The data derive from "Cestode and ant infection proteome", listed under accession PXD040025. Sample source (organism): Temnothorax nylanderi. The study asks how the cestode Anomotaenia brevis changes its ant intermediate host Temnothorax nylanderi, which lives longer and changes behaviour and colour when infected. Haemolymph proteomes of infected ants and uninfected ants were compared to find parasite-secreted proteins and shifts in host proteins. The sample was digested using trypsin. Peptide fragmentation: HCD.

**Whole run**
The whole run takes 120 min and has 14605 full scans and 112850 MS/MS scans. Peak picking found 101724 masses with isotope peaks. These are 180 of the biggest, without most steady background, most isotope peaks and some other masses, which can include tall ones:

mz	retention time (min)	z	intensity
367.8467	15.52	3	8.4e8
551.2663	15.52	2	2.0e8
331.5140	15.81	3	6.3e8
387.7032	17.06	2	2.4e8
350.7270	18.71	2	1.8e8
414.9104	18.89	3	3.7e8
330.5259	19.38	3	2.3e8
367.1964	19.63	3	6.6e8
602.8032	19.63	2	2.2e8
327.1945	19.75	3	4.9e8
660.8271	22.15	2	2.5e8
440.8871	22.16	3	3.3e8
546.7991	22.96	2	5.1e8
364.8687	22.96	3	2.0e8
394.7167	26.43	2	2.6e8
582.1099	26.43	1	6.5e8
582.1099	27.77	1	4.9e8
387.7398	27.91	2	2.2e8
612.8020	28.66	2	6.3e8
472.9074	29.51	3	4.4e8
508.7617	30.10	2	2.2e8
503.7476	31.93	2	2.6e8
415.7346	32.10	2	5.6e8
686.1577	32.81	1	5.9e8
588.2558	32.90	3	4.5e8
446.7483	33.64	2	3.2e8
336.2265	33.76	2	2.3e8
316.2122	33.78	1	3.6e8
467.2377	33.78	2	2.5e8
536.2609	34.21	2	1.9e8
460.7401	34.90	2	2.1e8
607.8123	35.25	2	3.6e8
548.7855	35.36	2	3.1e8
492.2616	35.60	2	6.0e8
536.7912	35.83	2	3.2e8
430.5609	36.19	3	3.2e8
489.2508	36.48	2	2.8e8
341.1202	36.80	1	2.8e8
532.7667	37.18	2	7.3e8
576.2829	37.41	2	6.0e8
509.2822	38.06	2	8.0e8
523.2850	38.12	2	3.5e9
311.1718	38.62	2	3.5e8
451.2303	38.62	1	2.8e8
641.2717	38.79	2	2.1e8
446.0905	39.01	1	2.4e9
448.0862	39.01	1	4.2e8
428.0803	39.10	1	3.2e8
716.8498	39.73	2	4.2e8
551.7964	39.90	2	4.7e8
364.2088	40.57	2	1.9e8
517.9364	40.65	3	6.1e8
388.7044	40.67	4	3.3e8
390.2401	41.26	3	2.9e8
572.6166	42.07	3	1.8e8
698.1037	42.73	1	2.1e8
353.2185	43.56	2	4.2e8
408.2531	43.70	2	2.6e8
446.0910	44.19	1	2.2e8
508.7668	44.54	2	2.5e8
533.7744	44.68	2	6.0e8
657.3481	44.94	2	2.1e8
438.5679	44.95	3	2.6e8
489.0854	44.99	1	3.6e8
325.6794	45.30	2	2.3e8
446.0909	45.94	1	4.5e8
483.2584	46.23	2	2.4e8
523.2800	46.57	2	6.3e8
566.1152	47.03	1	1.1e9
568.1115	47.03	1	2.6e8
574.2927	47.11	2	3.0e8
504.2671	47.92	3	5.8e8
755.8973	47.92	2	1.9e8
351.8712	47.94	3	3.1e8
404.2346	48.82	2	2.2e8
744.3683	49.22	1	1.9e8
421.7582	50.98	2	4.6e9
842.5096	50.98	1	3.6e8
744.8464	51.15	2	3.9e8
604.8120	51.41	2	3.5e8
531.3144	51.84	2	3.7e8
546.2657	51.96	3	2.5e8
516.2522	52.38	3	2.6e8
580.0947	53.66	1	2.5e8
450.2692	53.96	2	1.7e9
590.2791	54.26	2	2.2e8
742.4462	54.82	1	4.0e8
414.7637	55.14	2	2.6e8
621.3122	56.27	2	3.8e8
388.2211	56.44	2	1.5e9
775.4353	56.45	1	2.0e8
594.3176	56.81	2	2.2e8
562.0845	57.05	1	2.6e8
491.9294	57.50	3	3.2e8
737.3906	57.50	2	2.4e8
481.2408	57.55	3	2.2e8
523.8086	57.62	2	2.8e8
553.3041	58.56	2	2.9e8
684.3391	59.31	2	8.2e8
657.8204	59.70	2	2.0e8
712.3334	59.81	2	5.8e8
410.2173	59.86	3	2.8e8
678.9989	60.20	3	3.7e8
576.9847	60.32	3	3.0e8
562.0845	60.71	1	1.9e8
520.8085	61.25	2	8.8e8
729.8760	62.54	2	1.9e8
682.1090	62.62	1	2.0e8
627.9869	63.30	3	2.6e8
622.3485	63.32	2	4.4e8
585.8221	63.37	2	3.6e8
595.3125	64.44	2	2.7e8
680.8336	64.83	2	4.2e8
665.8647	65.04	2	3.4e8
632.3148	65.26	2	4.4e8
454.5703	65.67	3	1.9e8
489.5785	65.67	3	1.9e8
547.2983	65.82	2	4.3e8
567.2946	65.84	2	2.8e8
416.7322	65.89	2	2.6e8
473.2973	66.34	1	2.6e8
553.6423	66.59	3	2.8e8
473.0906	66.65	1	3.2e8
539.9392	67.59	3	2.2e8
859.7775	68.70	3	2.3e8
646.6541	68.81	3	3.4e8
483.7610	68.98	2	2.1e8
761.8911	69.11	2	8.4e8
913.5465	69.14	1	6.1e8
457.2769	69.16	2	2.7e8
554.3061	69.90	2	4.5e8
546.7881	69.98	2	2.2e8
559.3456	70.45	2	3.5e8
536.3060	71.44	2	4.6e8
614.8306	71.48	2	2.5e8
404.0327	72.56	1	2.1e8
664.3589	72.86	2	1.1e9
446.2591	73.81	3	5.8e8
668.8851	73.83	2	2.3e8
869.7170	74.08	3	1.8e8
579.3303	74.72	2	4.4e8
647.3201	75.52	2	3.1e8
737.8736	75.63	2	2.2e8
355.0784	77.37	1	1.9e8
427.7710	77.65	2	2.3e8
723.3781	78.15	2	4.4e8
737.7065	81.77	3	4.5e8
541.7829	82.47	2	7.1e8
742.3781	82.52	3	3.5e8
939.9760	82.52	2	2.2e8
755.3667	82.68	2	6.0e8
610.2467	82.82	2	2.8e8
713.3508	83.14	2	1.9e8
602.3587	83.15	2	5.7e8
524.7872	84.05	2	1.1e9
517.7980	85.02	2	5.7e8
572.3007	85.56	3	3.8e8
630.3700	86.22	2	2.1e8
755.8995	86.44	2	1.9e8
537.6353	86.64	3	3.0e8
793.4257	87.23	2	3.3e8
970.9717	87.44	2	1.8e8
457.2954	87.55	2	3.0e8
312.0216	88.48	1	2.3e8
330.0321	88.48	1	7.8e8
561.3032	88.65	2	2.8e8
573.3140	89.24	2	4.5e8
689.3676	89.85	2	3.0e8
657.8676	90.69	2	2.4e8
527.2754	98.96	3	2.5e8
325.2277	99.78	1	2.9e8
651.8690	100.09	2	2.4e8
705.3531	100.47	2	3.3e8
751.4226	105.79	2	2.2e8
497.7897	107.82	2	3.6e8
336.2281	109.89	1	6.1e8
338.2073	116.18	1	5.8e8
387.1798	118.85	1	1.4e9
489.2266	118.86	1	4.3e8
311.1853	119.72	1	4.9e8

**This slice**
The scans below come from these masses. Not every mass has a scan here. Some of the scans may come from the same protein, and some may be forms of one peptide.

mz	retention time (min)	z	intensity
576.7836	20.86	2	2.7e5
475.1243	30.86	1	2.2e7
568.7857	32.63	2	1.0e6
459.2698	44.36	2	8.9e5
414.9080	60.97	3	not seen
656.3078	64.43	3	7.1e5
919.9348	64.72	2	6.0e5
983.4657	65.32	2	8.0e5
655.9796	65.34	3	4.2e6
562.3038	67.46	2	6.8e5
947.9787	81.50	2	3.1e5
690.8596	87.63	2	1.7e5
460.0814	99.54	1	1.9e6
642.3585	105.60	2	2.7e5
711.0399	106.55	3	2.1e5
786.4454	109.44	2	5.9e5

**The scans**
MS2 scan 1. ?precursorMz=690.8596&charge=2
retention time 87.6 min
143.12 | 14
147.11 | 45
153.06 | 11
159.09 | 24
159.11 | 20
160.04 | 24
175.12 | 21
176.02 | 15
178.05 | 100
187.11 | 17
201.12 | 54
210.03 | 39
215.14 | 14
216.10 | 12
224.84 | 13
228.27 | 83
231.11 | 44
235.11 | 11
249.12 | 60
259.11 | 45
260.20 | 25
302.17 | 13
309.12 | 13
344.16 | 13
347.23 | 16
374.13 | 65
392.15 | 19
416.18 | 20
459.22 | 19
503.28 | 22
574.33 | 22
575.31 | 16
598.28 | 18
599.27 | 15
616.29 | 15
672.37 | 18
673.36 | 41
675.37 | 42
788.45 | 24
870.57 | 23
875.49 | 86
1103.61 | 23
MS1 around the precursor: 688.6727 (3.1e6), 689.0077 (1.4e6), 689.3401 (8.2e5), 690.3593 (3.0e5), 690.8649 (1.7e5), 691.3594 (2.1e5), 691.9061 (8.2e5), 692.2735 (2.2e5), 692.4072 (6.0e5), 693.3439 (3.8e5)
Peak annotations:
y1 +K 147.11
y2 +I 260.20
y4 +QD 503.28
y5 +A 574.33
y6 +T 675.37
y7 +L 788.45
y8 +S 875.49
y10 +DI 1103.61
b3 +EFD 392.15
b2-H2O 259.11
b3-H2O 374.13
a2 249.12
internal SLT 302.17
Candidate peptides:
1. EFDISLTAQDIK with an M+1 precursor (confidence 99%)

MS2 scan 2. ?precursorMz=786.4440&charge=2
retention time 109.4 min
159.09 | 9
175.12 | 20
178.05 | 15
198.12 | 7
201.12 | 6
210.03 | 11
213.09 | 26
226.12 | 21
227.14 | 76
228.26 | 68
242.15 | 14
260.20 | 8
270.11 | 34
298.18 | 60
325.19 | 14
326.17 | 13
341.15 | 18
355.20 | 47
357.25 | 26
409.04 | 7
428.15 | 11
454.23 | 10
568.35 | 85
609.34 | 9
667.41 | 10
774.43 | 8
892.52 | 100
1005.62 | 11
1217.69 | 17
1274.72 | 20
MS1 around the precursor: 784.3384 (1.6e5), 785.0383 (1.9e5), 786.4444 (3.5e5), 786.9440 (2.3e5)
Peak annotations:
y2 +LK 260.20
y3 +P 357.25
y5 +PN 568.35
y6 +V 667.41
y8 +PQ 892.52
y9 +L 1005.62
y11 +PD 1217.69
y11++ 609.34
y12 +G 1274.72
b2 +(ac)-AL 227.14
b3 +A 298.18
b4 +G 355.20
internal PD 213.09
internal PQ 226.12
internal LAG 242.15
internal GPD 270.11
internal PQV 325.19
internal PDL 326.17
internal AGPD 341.15
internal DLPQ 454.23
Candidate peptides:
1. (ac)-ALAGPDLPQVPNPLK (confidence 99%)

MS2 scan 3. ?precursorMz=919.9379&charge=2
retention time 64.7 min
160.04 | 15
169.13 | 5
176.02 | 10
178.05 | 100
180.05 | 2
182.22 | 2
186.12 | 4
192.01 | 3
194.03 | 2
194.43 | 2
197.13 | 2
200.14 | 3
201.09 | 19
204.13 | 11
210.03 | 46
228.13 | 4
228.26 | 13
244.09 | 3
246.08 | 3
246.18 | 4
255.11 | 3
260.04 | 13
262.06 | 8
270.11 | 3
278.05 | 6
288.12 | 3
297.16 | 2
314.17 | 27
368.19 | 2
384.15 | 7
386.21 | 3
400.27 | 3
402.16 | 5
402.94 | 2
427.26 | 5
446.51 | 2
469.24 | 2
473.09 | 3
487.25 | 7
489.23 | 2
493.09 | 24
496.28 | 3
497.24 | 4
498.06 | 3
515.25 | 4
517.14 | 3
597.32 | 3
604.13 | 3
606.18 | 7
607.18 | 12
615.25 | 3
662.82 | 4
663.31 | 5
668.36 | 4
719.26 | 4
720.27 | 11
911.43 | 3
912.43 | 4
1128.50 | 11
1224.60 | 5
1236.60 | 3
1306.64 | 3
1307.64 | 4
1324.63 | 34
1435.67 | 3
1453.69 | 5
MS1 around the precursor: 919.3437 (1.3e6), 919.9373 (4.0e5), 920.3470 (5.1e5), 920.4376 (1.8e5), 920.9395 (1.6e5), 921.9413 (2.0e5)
Peak annotations:
y2 +VK 246.18
y4 +SY 496.28
y5 +T 597.32
y6 +A 668.36
y8 +ED 912.43
y10 +SE 1128.50
y12 +PV 1324.63
y12++ 662.82
y13 +E 1453.69
b3 +GGI 228.13
b5 +SA 386.21
b6 +E 515.25
y12-H2O 1306.64
y13-H2O 1435.67
b4-H2O 297.16
b5-H2O 368.19
b6-H2O 497.24
a3 200.14
a6 487.25
precursor-NH3++ 911.43
y12-H2O iso1 1307.64
Candidate peptides:
1. GGISAEPVSEEDATSYVK (confidence 99%)

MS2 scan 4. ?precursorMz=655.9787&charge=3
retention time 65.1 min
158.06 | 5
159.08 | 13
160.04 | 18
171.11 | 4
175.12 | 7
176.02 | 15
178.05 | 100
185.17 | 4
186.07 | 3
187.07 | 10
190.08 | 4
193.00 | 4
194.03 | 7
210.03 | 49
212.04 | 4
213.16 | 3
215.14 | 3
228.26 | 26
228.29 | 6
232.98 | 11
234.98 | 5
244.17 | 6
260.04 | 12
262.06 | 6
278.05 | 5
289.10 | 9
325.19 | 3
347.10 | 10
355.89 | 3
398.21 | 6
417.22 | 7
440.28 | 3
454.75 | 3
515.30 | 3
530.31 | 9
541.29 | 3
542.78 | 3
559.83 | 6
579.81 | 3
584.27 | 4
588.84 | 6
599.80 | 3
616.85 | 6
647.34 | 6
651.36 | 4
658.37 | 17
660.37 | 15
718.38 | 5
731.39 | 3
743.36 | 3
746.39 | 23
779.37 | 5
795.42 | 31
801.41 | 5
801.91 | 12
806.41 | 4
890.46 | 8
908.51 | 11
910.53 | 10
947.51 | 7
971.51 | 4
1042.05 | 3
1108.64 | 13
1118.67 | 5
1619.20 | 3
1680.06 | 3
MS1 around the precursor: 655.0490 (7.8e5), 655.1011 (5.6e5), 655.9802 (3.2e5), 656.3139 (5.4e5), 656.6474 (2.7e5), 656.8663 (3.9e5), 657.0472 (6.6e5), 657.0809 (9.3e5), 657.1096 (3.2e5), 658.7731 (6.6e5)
Peak annotations:
y1 +R 175.12
y4 +ANG 417.22
y5 +L 530.31
y6 +Q 658.37
y7 +H 795.42
y7++ 398.21
y8 +L 908.51
y8++ 454.75
y10++ +PL 559.83
y12++ +GG 616.85
y13++ +S 660.37
y15++ +GD 746.39
b2 +DA 187.07
b3 +C(cam) 347.10
y13-H2O++ 651.36
y16-H2O++ 801.41
y16-NH3++ 801.91
a2 159.08
internal GGPL 325.19
Candidate peptides:
1. DAC(cam)QGDSGGPLLHQLANGR (confidence 99%)

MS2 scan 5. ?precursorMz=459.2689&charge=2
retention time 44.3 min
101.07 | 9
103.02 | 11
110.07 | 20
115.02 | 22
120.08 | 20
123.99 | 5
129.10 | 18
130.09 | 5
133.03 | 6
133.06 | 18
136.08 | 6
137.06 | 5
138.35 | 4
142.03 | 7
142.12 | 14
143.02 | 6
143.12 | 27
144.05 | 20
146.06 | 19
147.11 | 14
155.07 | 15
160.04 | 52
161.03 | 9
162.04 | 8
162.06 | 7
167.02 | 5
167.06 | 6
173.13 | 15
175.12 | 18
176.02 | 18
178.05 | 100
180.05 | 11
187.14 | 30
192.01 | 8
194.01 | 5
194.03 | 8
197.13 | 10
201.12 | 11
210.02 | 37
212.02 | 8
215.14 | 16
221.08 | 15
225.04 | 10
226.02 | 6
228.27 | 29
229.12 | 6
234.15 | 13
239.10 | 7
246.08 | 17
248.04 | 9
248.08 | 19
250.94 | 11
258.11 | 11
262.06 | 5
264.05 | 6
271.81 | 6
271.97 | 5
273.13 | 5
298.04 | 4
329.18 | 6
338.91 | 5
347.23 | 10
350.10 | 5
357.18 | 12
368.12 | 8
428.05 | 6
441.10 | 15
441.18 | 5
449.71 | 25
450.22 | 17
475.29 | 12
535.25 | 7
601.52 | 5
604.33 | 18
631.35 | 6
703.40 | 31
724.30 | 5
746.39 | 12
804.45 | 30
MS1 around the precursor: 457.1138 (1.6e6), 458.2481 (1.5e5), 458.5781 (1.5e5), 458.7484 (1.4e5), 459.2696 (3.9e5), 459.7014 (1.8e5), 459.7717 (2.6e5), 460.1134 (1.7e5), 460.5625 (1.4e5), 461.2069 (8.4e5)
Peak annotations:
y1 +K 147.11
y2 +S 234.15
y3 +I 347.23
y4 +Q 475.29
y5 +E 604.33
y6 +V 703.40
y7 +T 804.45
b2 +LT 215.14
y1-H2O 129.10
y1-NH3 130.09
b2-H2O 197.13
a2 187.14
Q immonium 101.07
Candidate peptides:
1. LTVEQISK (confidence 99%)

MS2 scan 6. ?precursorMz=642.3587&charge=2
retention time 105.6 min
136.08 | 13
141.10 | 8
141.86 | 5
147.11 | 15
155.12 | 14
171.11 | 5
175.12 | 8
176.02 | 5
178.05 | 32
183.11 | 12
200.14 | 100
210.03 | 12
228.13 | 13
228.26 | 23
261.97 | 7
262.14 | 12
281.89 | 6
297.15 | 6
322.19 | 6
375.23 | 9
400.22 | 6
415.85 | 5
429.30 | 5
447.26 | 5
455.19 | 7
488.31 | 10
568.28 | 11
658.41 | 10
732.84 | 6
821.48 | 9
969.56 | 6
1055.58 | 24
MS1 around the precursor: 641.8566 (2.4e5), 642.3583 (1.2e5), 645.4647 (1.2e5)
Peak annotations:
y1 +K 147.11
y2 +D 262.14
y3 +L 375.23
y4 +L 488.31
y6 +GI 658.41
y7 +Y 821.48
y9 +SF 1055.58
b2 +NI 228.13
b3-H2O 297.15
a2 200.14
internal GI 171.11
internal YGIL 447.26
internal SFYG 455.19
Y immonium 136.08
Candidate peptides:
1. NISFYGILLDK with an M+1 precursor (confidence 99%)

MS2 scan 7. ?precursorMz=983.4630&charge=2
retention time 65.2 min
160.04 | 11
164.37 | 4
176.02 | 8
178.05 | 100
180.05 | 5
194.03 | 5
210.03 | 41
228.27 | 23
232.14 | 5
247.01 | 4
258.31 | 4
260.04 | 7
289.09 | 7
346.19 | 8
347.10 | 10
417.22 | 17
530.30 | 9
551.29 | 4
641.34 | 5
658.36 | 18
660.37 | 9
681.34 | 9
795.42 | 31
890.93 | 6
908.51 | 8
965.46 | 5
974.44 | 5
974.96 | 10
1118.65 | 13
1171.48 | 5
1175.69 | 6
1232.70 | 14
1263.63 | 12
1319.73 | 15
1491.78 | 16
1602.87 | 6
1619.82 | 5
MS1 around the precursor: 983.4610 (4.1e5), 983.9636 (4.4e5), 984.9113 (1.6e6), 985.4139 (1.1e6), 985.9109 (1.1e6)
The same neutral mass as scan 4, in a different charge state and at about the same time. Shared peaks include scan 4's b3, y4, y5, y6, y7, y8 and y13++.
Peak annotations:
y2 +GR 232.14
y3 +N 346.19
y4 +A 417.22
y5 +L 530.30
y6 +Q 658.36
y7 +H 795.42
y8 +L 908.51
y10 +PL 1118.65
y11 +G 1175.69
y12 +G 1232.70
y13 +S 1319.73
y13++ 660.37
y15 +GD 1491.78
y16 +Q 1619.82
b3 +DAC(cam) 347.10
y6-NH3 641.34
precursor-NH3++ 974.96
Candidate peptides:
1. DAC(cam)QGDSGGPLLHQLANGR (confidence 99%)

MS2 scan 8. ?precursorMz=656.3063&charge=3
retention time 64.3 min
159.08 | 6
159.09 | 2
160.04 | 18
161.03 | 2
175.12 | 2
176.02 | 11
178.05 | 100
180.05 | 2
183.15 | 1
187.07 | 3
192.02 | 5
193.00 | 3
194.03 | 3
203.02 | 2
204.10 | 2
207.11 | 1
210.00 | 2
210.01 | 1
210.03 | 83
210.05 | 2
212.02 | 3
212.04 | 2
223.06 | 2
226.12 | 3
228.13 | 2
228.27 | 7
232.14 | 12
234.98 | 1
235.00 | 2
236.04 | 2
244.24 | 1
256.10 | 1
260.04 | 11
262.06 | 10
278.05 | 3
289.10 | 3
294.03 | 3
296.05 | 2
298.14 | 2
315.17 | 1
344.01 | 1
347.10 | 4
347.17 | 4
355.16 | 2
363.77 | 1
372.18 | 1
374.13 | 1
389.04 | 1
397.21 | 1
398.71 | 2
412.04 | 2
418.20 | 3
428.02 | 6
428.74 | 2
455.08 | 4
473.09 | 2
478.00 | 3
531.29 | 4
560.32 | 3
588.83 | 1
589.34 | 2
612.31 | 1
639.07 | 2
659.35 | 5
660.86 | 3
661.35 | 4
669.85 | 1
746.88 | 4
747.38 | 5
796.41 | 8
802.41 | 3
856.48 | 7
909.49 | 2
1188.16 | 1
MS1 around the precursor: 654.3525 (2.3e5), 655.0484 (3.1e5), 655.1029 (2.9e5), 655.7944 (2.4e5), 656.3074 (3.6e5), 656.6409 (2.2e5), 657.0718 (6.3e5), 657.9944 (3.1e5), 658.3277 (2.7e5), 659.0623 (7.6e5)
Against scan 4, this peptide measures about 0.98 Da heavier. Recurring here: scan 4's b2, b3 and y1. Shifted by that mass, divided by the ion's charge: that scan's y4 to 418.20, y5 to 531.29, y6 to 659.35, y7 to 796.41, y7++ to 398.71.
Peak annotations:
y1 +R 175.12
y2 +G 232.14
y3 +N(deam) 347.17
y4 +A 418.20
y5 +L 531.29
y6 +Q 659.35
y7 +H 796.41
y7++ 398.71
y8 +L 909.49
y10++ +PL 560.32
y11++ +G 588.83
y13++ +SG 660.86
y15++ +GD 746.88
b2 +DA 187.07
b3 +C(cam) 347.10
a2 159.08
y13++ iso1 661.35
y15++ iso1 747.38
Candidate peptides:
1. DAC(cam)QGDSGGPLLHQLAN(deam)GR (confidence 99%)

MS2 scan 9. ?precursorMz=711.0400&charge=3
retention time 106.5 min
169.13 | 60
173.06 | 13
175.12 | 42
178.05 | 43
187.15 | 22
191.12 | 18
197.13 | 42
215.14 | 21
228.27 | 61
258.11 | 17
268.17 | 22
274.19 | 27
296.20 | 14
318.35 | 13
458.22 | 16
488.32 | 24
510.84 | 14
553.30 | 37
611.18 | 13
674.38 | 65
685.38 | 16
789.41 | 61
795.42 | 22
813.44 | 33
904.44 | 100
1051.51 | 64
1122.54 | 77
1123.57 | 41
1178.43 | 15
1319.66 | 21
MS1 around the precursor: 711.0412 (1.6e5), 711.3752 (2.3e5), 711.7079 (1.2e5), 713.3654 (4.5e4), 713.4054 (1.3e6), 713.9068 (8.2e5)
Peak annotations:
y1 +R 175.12
y2 +V 274.19
y4 +TI 488.32
y6 +GE 674.38
y7 +D 789.41
y8 +D 904.44
y9 +F 1051.51
y10 +A 1122.54
b2 +LT 215.14
b8 813.44
b2-H2O 197.13
b3-H2O 296.20
b6-H2O 553.30
b8-H2O 795.42
a2 187.15
internal DG 173.06
internal ADA 258.11
internal PVA 268.17
Candidate peptides:
1. LTVADALEPVAFDDGETIVR (confidence 99%)

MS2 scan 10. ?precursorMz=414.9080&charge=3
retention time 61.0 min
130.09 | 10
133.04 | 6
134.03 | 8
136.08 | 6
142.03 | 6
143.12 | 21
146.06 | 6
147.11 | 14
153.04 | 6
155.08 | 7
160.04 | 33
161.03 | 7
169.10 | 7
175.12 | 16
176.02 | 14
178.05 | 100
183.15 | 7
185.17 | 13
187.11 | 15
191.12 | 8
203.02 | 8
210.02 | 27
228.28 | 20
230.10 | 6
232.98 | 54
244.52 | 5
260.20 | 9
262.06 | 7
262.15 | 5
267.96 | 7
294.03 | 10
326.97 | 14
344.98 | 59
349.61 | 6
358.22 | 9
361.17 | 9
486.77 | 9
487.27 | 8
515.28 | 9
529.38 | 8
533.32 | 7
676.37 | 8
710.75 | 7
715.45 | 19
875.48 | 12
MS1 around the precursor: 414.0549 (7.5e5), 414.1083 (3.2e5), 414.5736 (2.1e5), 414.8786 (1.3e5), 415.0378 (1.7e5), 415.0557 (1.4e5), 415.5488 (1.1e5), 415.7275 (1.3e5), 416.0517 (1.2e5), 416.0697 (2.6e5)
Peak annotations:
y1 +R 175.12
y4 +ILK 529.38
y6 +AD 715.45
y6++ 358.22
y7 +C(cam) 875.48
y8++ +P 486.77
y9++ +G 515.28
a2 185.17
C(cam) immonium 133.04
Candidate peptides:
1. VLGPC(cam)ADILKR with an M+1 precursor (confidence 90%)

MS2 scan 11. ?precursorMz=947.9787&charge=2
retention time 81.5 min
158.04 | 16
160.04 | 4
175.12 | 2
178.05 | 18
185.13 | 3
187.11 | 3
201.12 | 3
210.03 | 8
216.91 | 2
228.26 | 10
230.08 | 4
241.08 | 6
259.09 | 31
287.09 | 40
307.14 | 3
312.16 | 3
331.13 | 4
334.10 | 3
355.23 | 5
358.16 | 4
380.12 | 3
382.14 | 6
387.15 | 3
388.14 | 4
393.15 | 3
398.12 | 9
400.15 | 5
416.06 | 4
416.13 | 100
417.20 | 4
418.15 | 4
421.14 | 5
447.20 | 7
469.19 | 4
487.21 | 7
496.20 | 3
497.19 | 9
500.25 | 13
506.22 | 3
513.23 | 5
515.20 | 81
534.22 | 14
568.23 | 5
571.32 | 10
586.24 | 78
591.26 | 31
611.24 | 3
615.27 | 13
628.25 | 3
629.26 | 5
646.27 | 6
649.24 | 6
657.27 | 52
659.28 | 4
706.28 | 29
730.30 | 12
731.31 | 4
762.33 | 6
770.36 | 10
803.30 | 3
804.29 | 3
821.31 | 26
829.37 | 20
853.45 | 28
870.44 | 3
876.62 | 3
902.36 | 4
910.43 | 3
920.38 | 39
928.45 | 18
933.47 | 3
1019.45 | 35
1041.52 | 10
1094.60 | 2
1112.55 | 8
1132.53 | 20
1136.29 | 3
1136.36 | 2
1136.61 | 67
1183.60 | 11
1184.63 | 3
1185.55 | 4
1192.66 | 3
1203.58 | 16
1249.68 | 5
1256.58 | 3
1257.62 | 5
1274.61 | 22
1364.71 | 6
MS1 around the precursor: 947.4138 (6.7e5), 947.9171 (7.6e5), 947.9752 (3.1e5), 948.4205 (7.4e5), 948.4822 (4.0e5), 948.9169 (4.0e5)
Peak annotations:
y1 +R 175.12
y5 571.32
y8 +PAN 853.45
y11 +PSV 1136.61
y12 +I 1249.68
y13 +D 1364.71
b2 +DN 230.08
b3 +T 331.13
b4 +S 418.15
b6 +LD 646.27
b4-H2O 400.15
b5-H2O 513.23
b6-H2O 628.25
Candidate peptides:
1. DNTSLDIPSVPANPPTTR (confidence 90%)

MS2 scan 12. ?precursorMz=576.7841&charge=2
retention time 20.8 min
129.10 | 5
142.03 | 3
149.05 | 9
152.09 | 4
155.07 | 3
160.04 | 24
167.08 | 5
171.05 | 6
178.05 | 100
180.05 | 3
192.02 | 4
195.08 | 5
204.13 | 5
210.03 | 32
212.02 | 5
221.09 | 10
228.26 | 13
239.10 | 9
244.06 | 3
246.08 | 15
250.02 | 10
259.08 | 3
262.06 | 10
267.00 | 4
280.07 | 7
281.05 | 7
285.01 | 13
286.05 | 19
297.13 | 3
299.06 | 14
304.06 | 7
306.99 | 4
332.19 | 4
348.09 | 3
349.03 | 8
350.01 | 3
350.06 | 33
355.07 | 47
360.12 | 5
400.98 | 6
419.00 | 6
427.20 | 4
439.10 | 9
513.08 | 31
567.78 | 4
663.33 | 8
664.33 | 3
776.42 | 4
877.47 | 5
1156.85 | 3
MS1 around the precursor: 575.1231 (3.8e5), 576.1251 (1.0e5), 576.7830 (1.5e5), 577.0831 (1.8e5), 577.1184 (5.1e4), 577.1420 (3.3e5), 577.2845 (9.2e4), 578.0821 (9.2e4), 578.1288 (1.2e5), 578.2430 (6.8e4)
Peak annotations:
y2 +GK 204.13
y3 +Q 332.19
y6 +TTE 663.33
y7 +I 776.42
y8 +T 877.47
y1-H2O 129.10
b2-NH3 259.08
b3-NH3 360.12
precursor-H2O++ 567.78
Candidate peptides:
1. QM(ox)TITTEQGK (confidence 90%)

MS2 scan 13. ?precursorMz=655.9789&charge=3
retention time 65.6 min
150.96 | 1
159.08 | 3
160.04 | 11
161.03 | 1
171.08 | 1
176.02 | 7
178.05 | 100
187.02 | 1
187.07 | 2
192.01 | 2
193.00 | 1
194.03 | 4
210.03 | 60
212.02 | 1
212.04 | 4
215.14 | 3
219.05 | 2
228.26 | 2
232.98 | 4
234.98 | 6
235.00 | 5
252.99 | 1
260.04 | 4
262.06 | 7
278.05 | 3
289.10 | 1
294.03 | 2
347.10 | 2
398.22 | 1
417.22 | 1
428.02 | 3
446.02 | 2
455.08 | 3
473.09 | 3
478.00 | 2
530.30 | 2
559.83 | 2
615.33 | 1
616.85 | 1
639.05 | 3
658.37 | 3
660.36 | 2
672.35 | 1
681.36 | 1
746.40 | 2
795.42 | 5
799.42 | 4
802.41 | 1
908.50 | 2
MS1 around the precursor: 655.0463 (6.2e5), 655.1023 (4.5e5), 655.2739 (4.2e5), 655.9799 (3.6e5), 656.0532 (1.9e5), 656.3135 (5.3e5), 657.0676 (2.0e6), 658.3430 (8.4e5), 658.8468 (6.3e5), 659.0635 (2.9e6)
The same precursor as scan 4 and at about the same time. Shared peaks include scan 4's y5, y6, y7, y7++, y8, y10++, y12++ and y13++.
Peak annotations:
y4 417.22
y5 +L 530.30
y6 +Q 658.37
y7 +H 795.42
y7++ 398.22
y8 +L 908.50
y10++ +PL 559.83
y12++ +GG 616.85
y13++ +S 660.36
b2 +DA 187.07
b3 +C(cam) 347.10
a2 159.08
Candidate peptides:
1. DAC(cam)QGDSGGPLLHQLANGR (confidence 90%)

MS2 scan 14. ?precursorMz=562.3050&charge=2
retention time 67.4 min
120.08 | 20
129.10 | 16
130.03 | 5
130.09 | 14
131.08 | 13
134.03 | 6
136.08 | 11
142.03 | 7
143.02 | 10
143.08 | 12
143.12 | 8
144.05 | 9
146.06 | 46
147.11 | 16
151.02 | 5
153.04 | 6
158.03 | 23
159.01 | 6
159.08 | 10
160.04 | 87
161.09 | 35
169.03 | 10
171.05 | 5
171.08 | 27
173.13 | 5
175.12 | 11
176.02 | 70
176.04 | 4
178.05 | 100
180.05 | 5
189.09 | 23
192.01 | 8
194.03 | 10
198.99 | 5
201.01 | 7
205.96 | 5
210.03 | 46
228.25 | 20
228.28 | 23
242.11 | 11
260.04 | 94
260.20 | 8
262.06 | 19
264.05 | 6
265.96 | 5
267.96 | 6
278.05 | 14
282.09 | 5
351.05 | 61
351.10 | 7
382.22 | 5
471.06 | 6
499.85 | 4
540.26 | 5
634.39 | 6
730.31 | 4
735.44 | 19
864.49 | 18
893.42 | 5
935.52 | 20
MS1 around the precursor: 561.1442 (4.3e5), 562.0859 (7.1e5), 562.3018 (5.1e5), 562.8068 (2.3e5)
Peak annotations:
y1 +K 147.11
y2 +L 260.20
y5 +NFL 634.39
y6 +T 735.44
y7 +E 864.49
y8 +A 935.52
b2 +TS 189.09
y1-H2O 129.10
y1-NH3 130.09
b2-H2O 171.08
b3-H2O 242.11
a2 161.09
F immonium 120.08
Candidate peptides:
1. TSAETNFLLK (confidence 99%)

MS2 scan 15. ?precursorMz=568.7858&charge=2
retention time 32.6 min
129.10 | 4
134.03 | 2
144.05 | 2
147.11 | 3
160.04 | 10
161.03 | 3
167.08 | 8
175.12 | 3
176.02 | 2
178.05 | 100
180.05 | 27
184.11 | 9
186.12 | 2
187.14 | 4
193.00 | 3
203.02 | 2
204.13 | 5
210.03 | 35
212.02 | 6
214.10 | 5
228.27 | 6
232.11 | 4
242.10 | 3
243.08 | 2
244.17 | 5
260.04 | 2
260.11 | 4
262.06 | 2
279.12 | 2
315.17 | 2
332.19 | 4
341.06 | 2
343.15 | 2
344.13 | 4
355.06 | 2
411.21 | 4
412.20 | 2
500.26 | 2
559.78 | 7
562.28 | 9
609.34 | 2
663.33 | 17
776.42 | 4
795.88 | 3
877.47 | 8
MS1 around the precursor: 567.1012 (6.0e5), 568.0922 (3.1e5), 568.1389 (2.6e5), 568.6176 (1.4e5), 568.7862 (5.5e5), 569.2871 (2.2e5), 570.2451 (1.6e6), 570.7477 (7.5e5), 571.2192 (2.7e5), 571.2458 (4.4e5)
Against scan 12, this peptide measures about 16.00 Da lighter. Recurring here: that scan's y2, y3, y6, y7 and y8.
Peak annotations:
y1 +K 147.11
y2 +G 204.13
y3 +Q 332.19
y5 +TE 562.28
y6 +T 663.33
y7 +I 776.42
y8 +T 877.47
b2 +QM 260.11
y1-H2O 129.10
y2-H2O 186.12
y3-NH3 315.17
b2-H2O 242.10
b2-NH3 243.08
b3-H2O 343.15
b3-NH3 344.13
a2 232.11
precursor-H2O++ 559.78
Candidate peptides:
1. QMTITTEQGK (confidence 99%)

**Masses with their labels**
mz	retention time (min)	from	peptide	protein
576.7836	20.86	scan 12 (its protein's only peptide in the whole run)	QM(ox)TITTEQGK	oleoyl-[acyl-carrier-protein] hydrolase (A0A6J1RBZ8) (rests on one peptide)
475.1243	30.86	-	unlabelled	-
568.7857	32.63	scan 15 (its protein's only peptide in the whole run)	QMTITTEQGK	oleoyl-[acyl-carrier-protein] hydrolase (A0A6J1RBZ8) (rests on one peptide)
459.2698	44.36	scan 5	LTVEQISK	Vacuolar protein sorting-associated protein VTA1 homolog (A0A6J1R5U0)
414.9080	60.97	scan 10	VLGPC(cam)ADILKR with an M+1 precursor	cAMP-dependent protein kinase type I regulatory subunit isoform X1 (A0A6J1PIH9)
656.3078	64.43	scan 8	DAC(cam)QGDSGGPLLHQLAN(deam)GR	Phenoloxidase-activating factor 2 (A0A6J1QYM5)
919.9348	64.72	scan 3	GGISAEPVSEEDATSYVK	cAMP-dependent protein kinase type I regulatory subunit isoform X1 (A0A6J1PIH9)
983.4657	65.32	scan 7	DAC(cam)QGDSGGPLLHQLANGR	Phenoloxidase-activating factor 2 (A0A6J1QYM5)
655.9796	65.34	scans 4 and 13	DAC(cam)QGDSGGPLLHQLANGR	Phenoloxidase-activating factor 2 (A0A6J1QYM5)
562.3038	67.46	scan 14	TSAETNFLLK	Vacuolar protein sorting-associated protein VTA1 homolog (A0A6J1R5U0)
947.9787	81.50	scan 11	DNTSLDIPSVPANPPTTR	Vacuolar protein sorting-associated protein VTA1 homolog (A0A6J1R5U0)
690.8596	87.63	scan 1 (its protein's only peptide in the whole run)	EFDISLTAQDIK with an M+1 precursor	oleoyl-[acyl-carrier-protein] hydrolase (A0A6J1RBZ8) (rests on one peptide)
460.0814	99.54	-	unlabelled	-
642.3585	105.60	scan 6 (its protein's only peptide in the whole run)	NISFYGILLDK with an M+1 precursor	oleoyl-[acyl-carrier-protein] hydrolase (A0A6J1RBZ8) (rests on one peptide)
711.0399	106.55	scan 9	LTVADALEPVAFDDGETIVR	cAMP-dependent protein kinase type I regulatory subunit isoform X1 (A0A6J1PIH9)
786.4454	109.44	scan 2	(ac)-ALAGPDLPQVPNPLK	Vacuolar protein sorting-associated protein VTA1 homolog (A0A6J1R5U0)

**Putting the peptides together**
- Scans 1, 6, 12 and 15: 3 peptides of oleoyl-[acyl-carrier-protein] hydrolase (LOC112467416, A0A6J1RBZ8, Temnothorax curvispinosus). These scans cover residues 171-181, 546-557 and 566-575 of its 879 residues.
- Scans 2, 5, 11 and 14: 4 peptides of Vacuolar protein sorting-associated protein VTA1 homolog (LOC112466498, A0A6J1R5U0, Temnothorax curvispinosus). These scans cover residues 2-16, 54-63, 202-219 and 239-246 of its 284 residues.
- Scans 3, 9 and 10: 3 peptides of cAMP-dependent protein kinase type I regulatory subunit isoform X1 (LOC112453058, A0A6J1PIH9, Temnothorax curvispinosus). These scans cover residues 89-106, 256-275 and 349-359 of its 372 residues.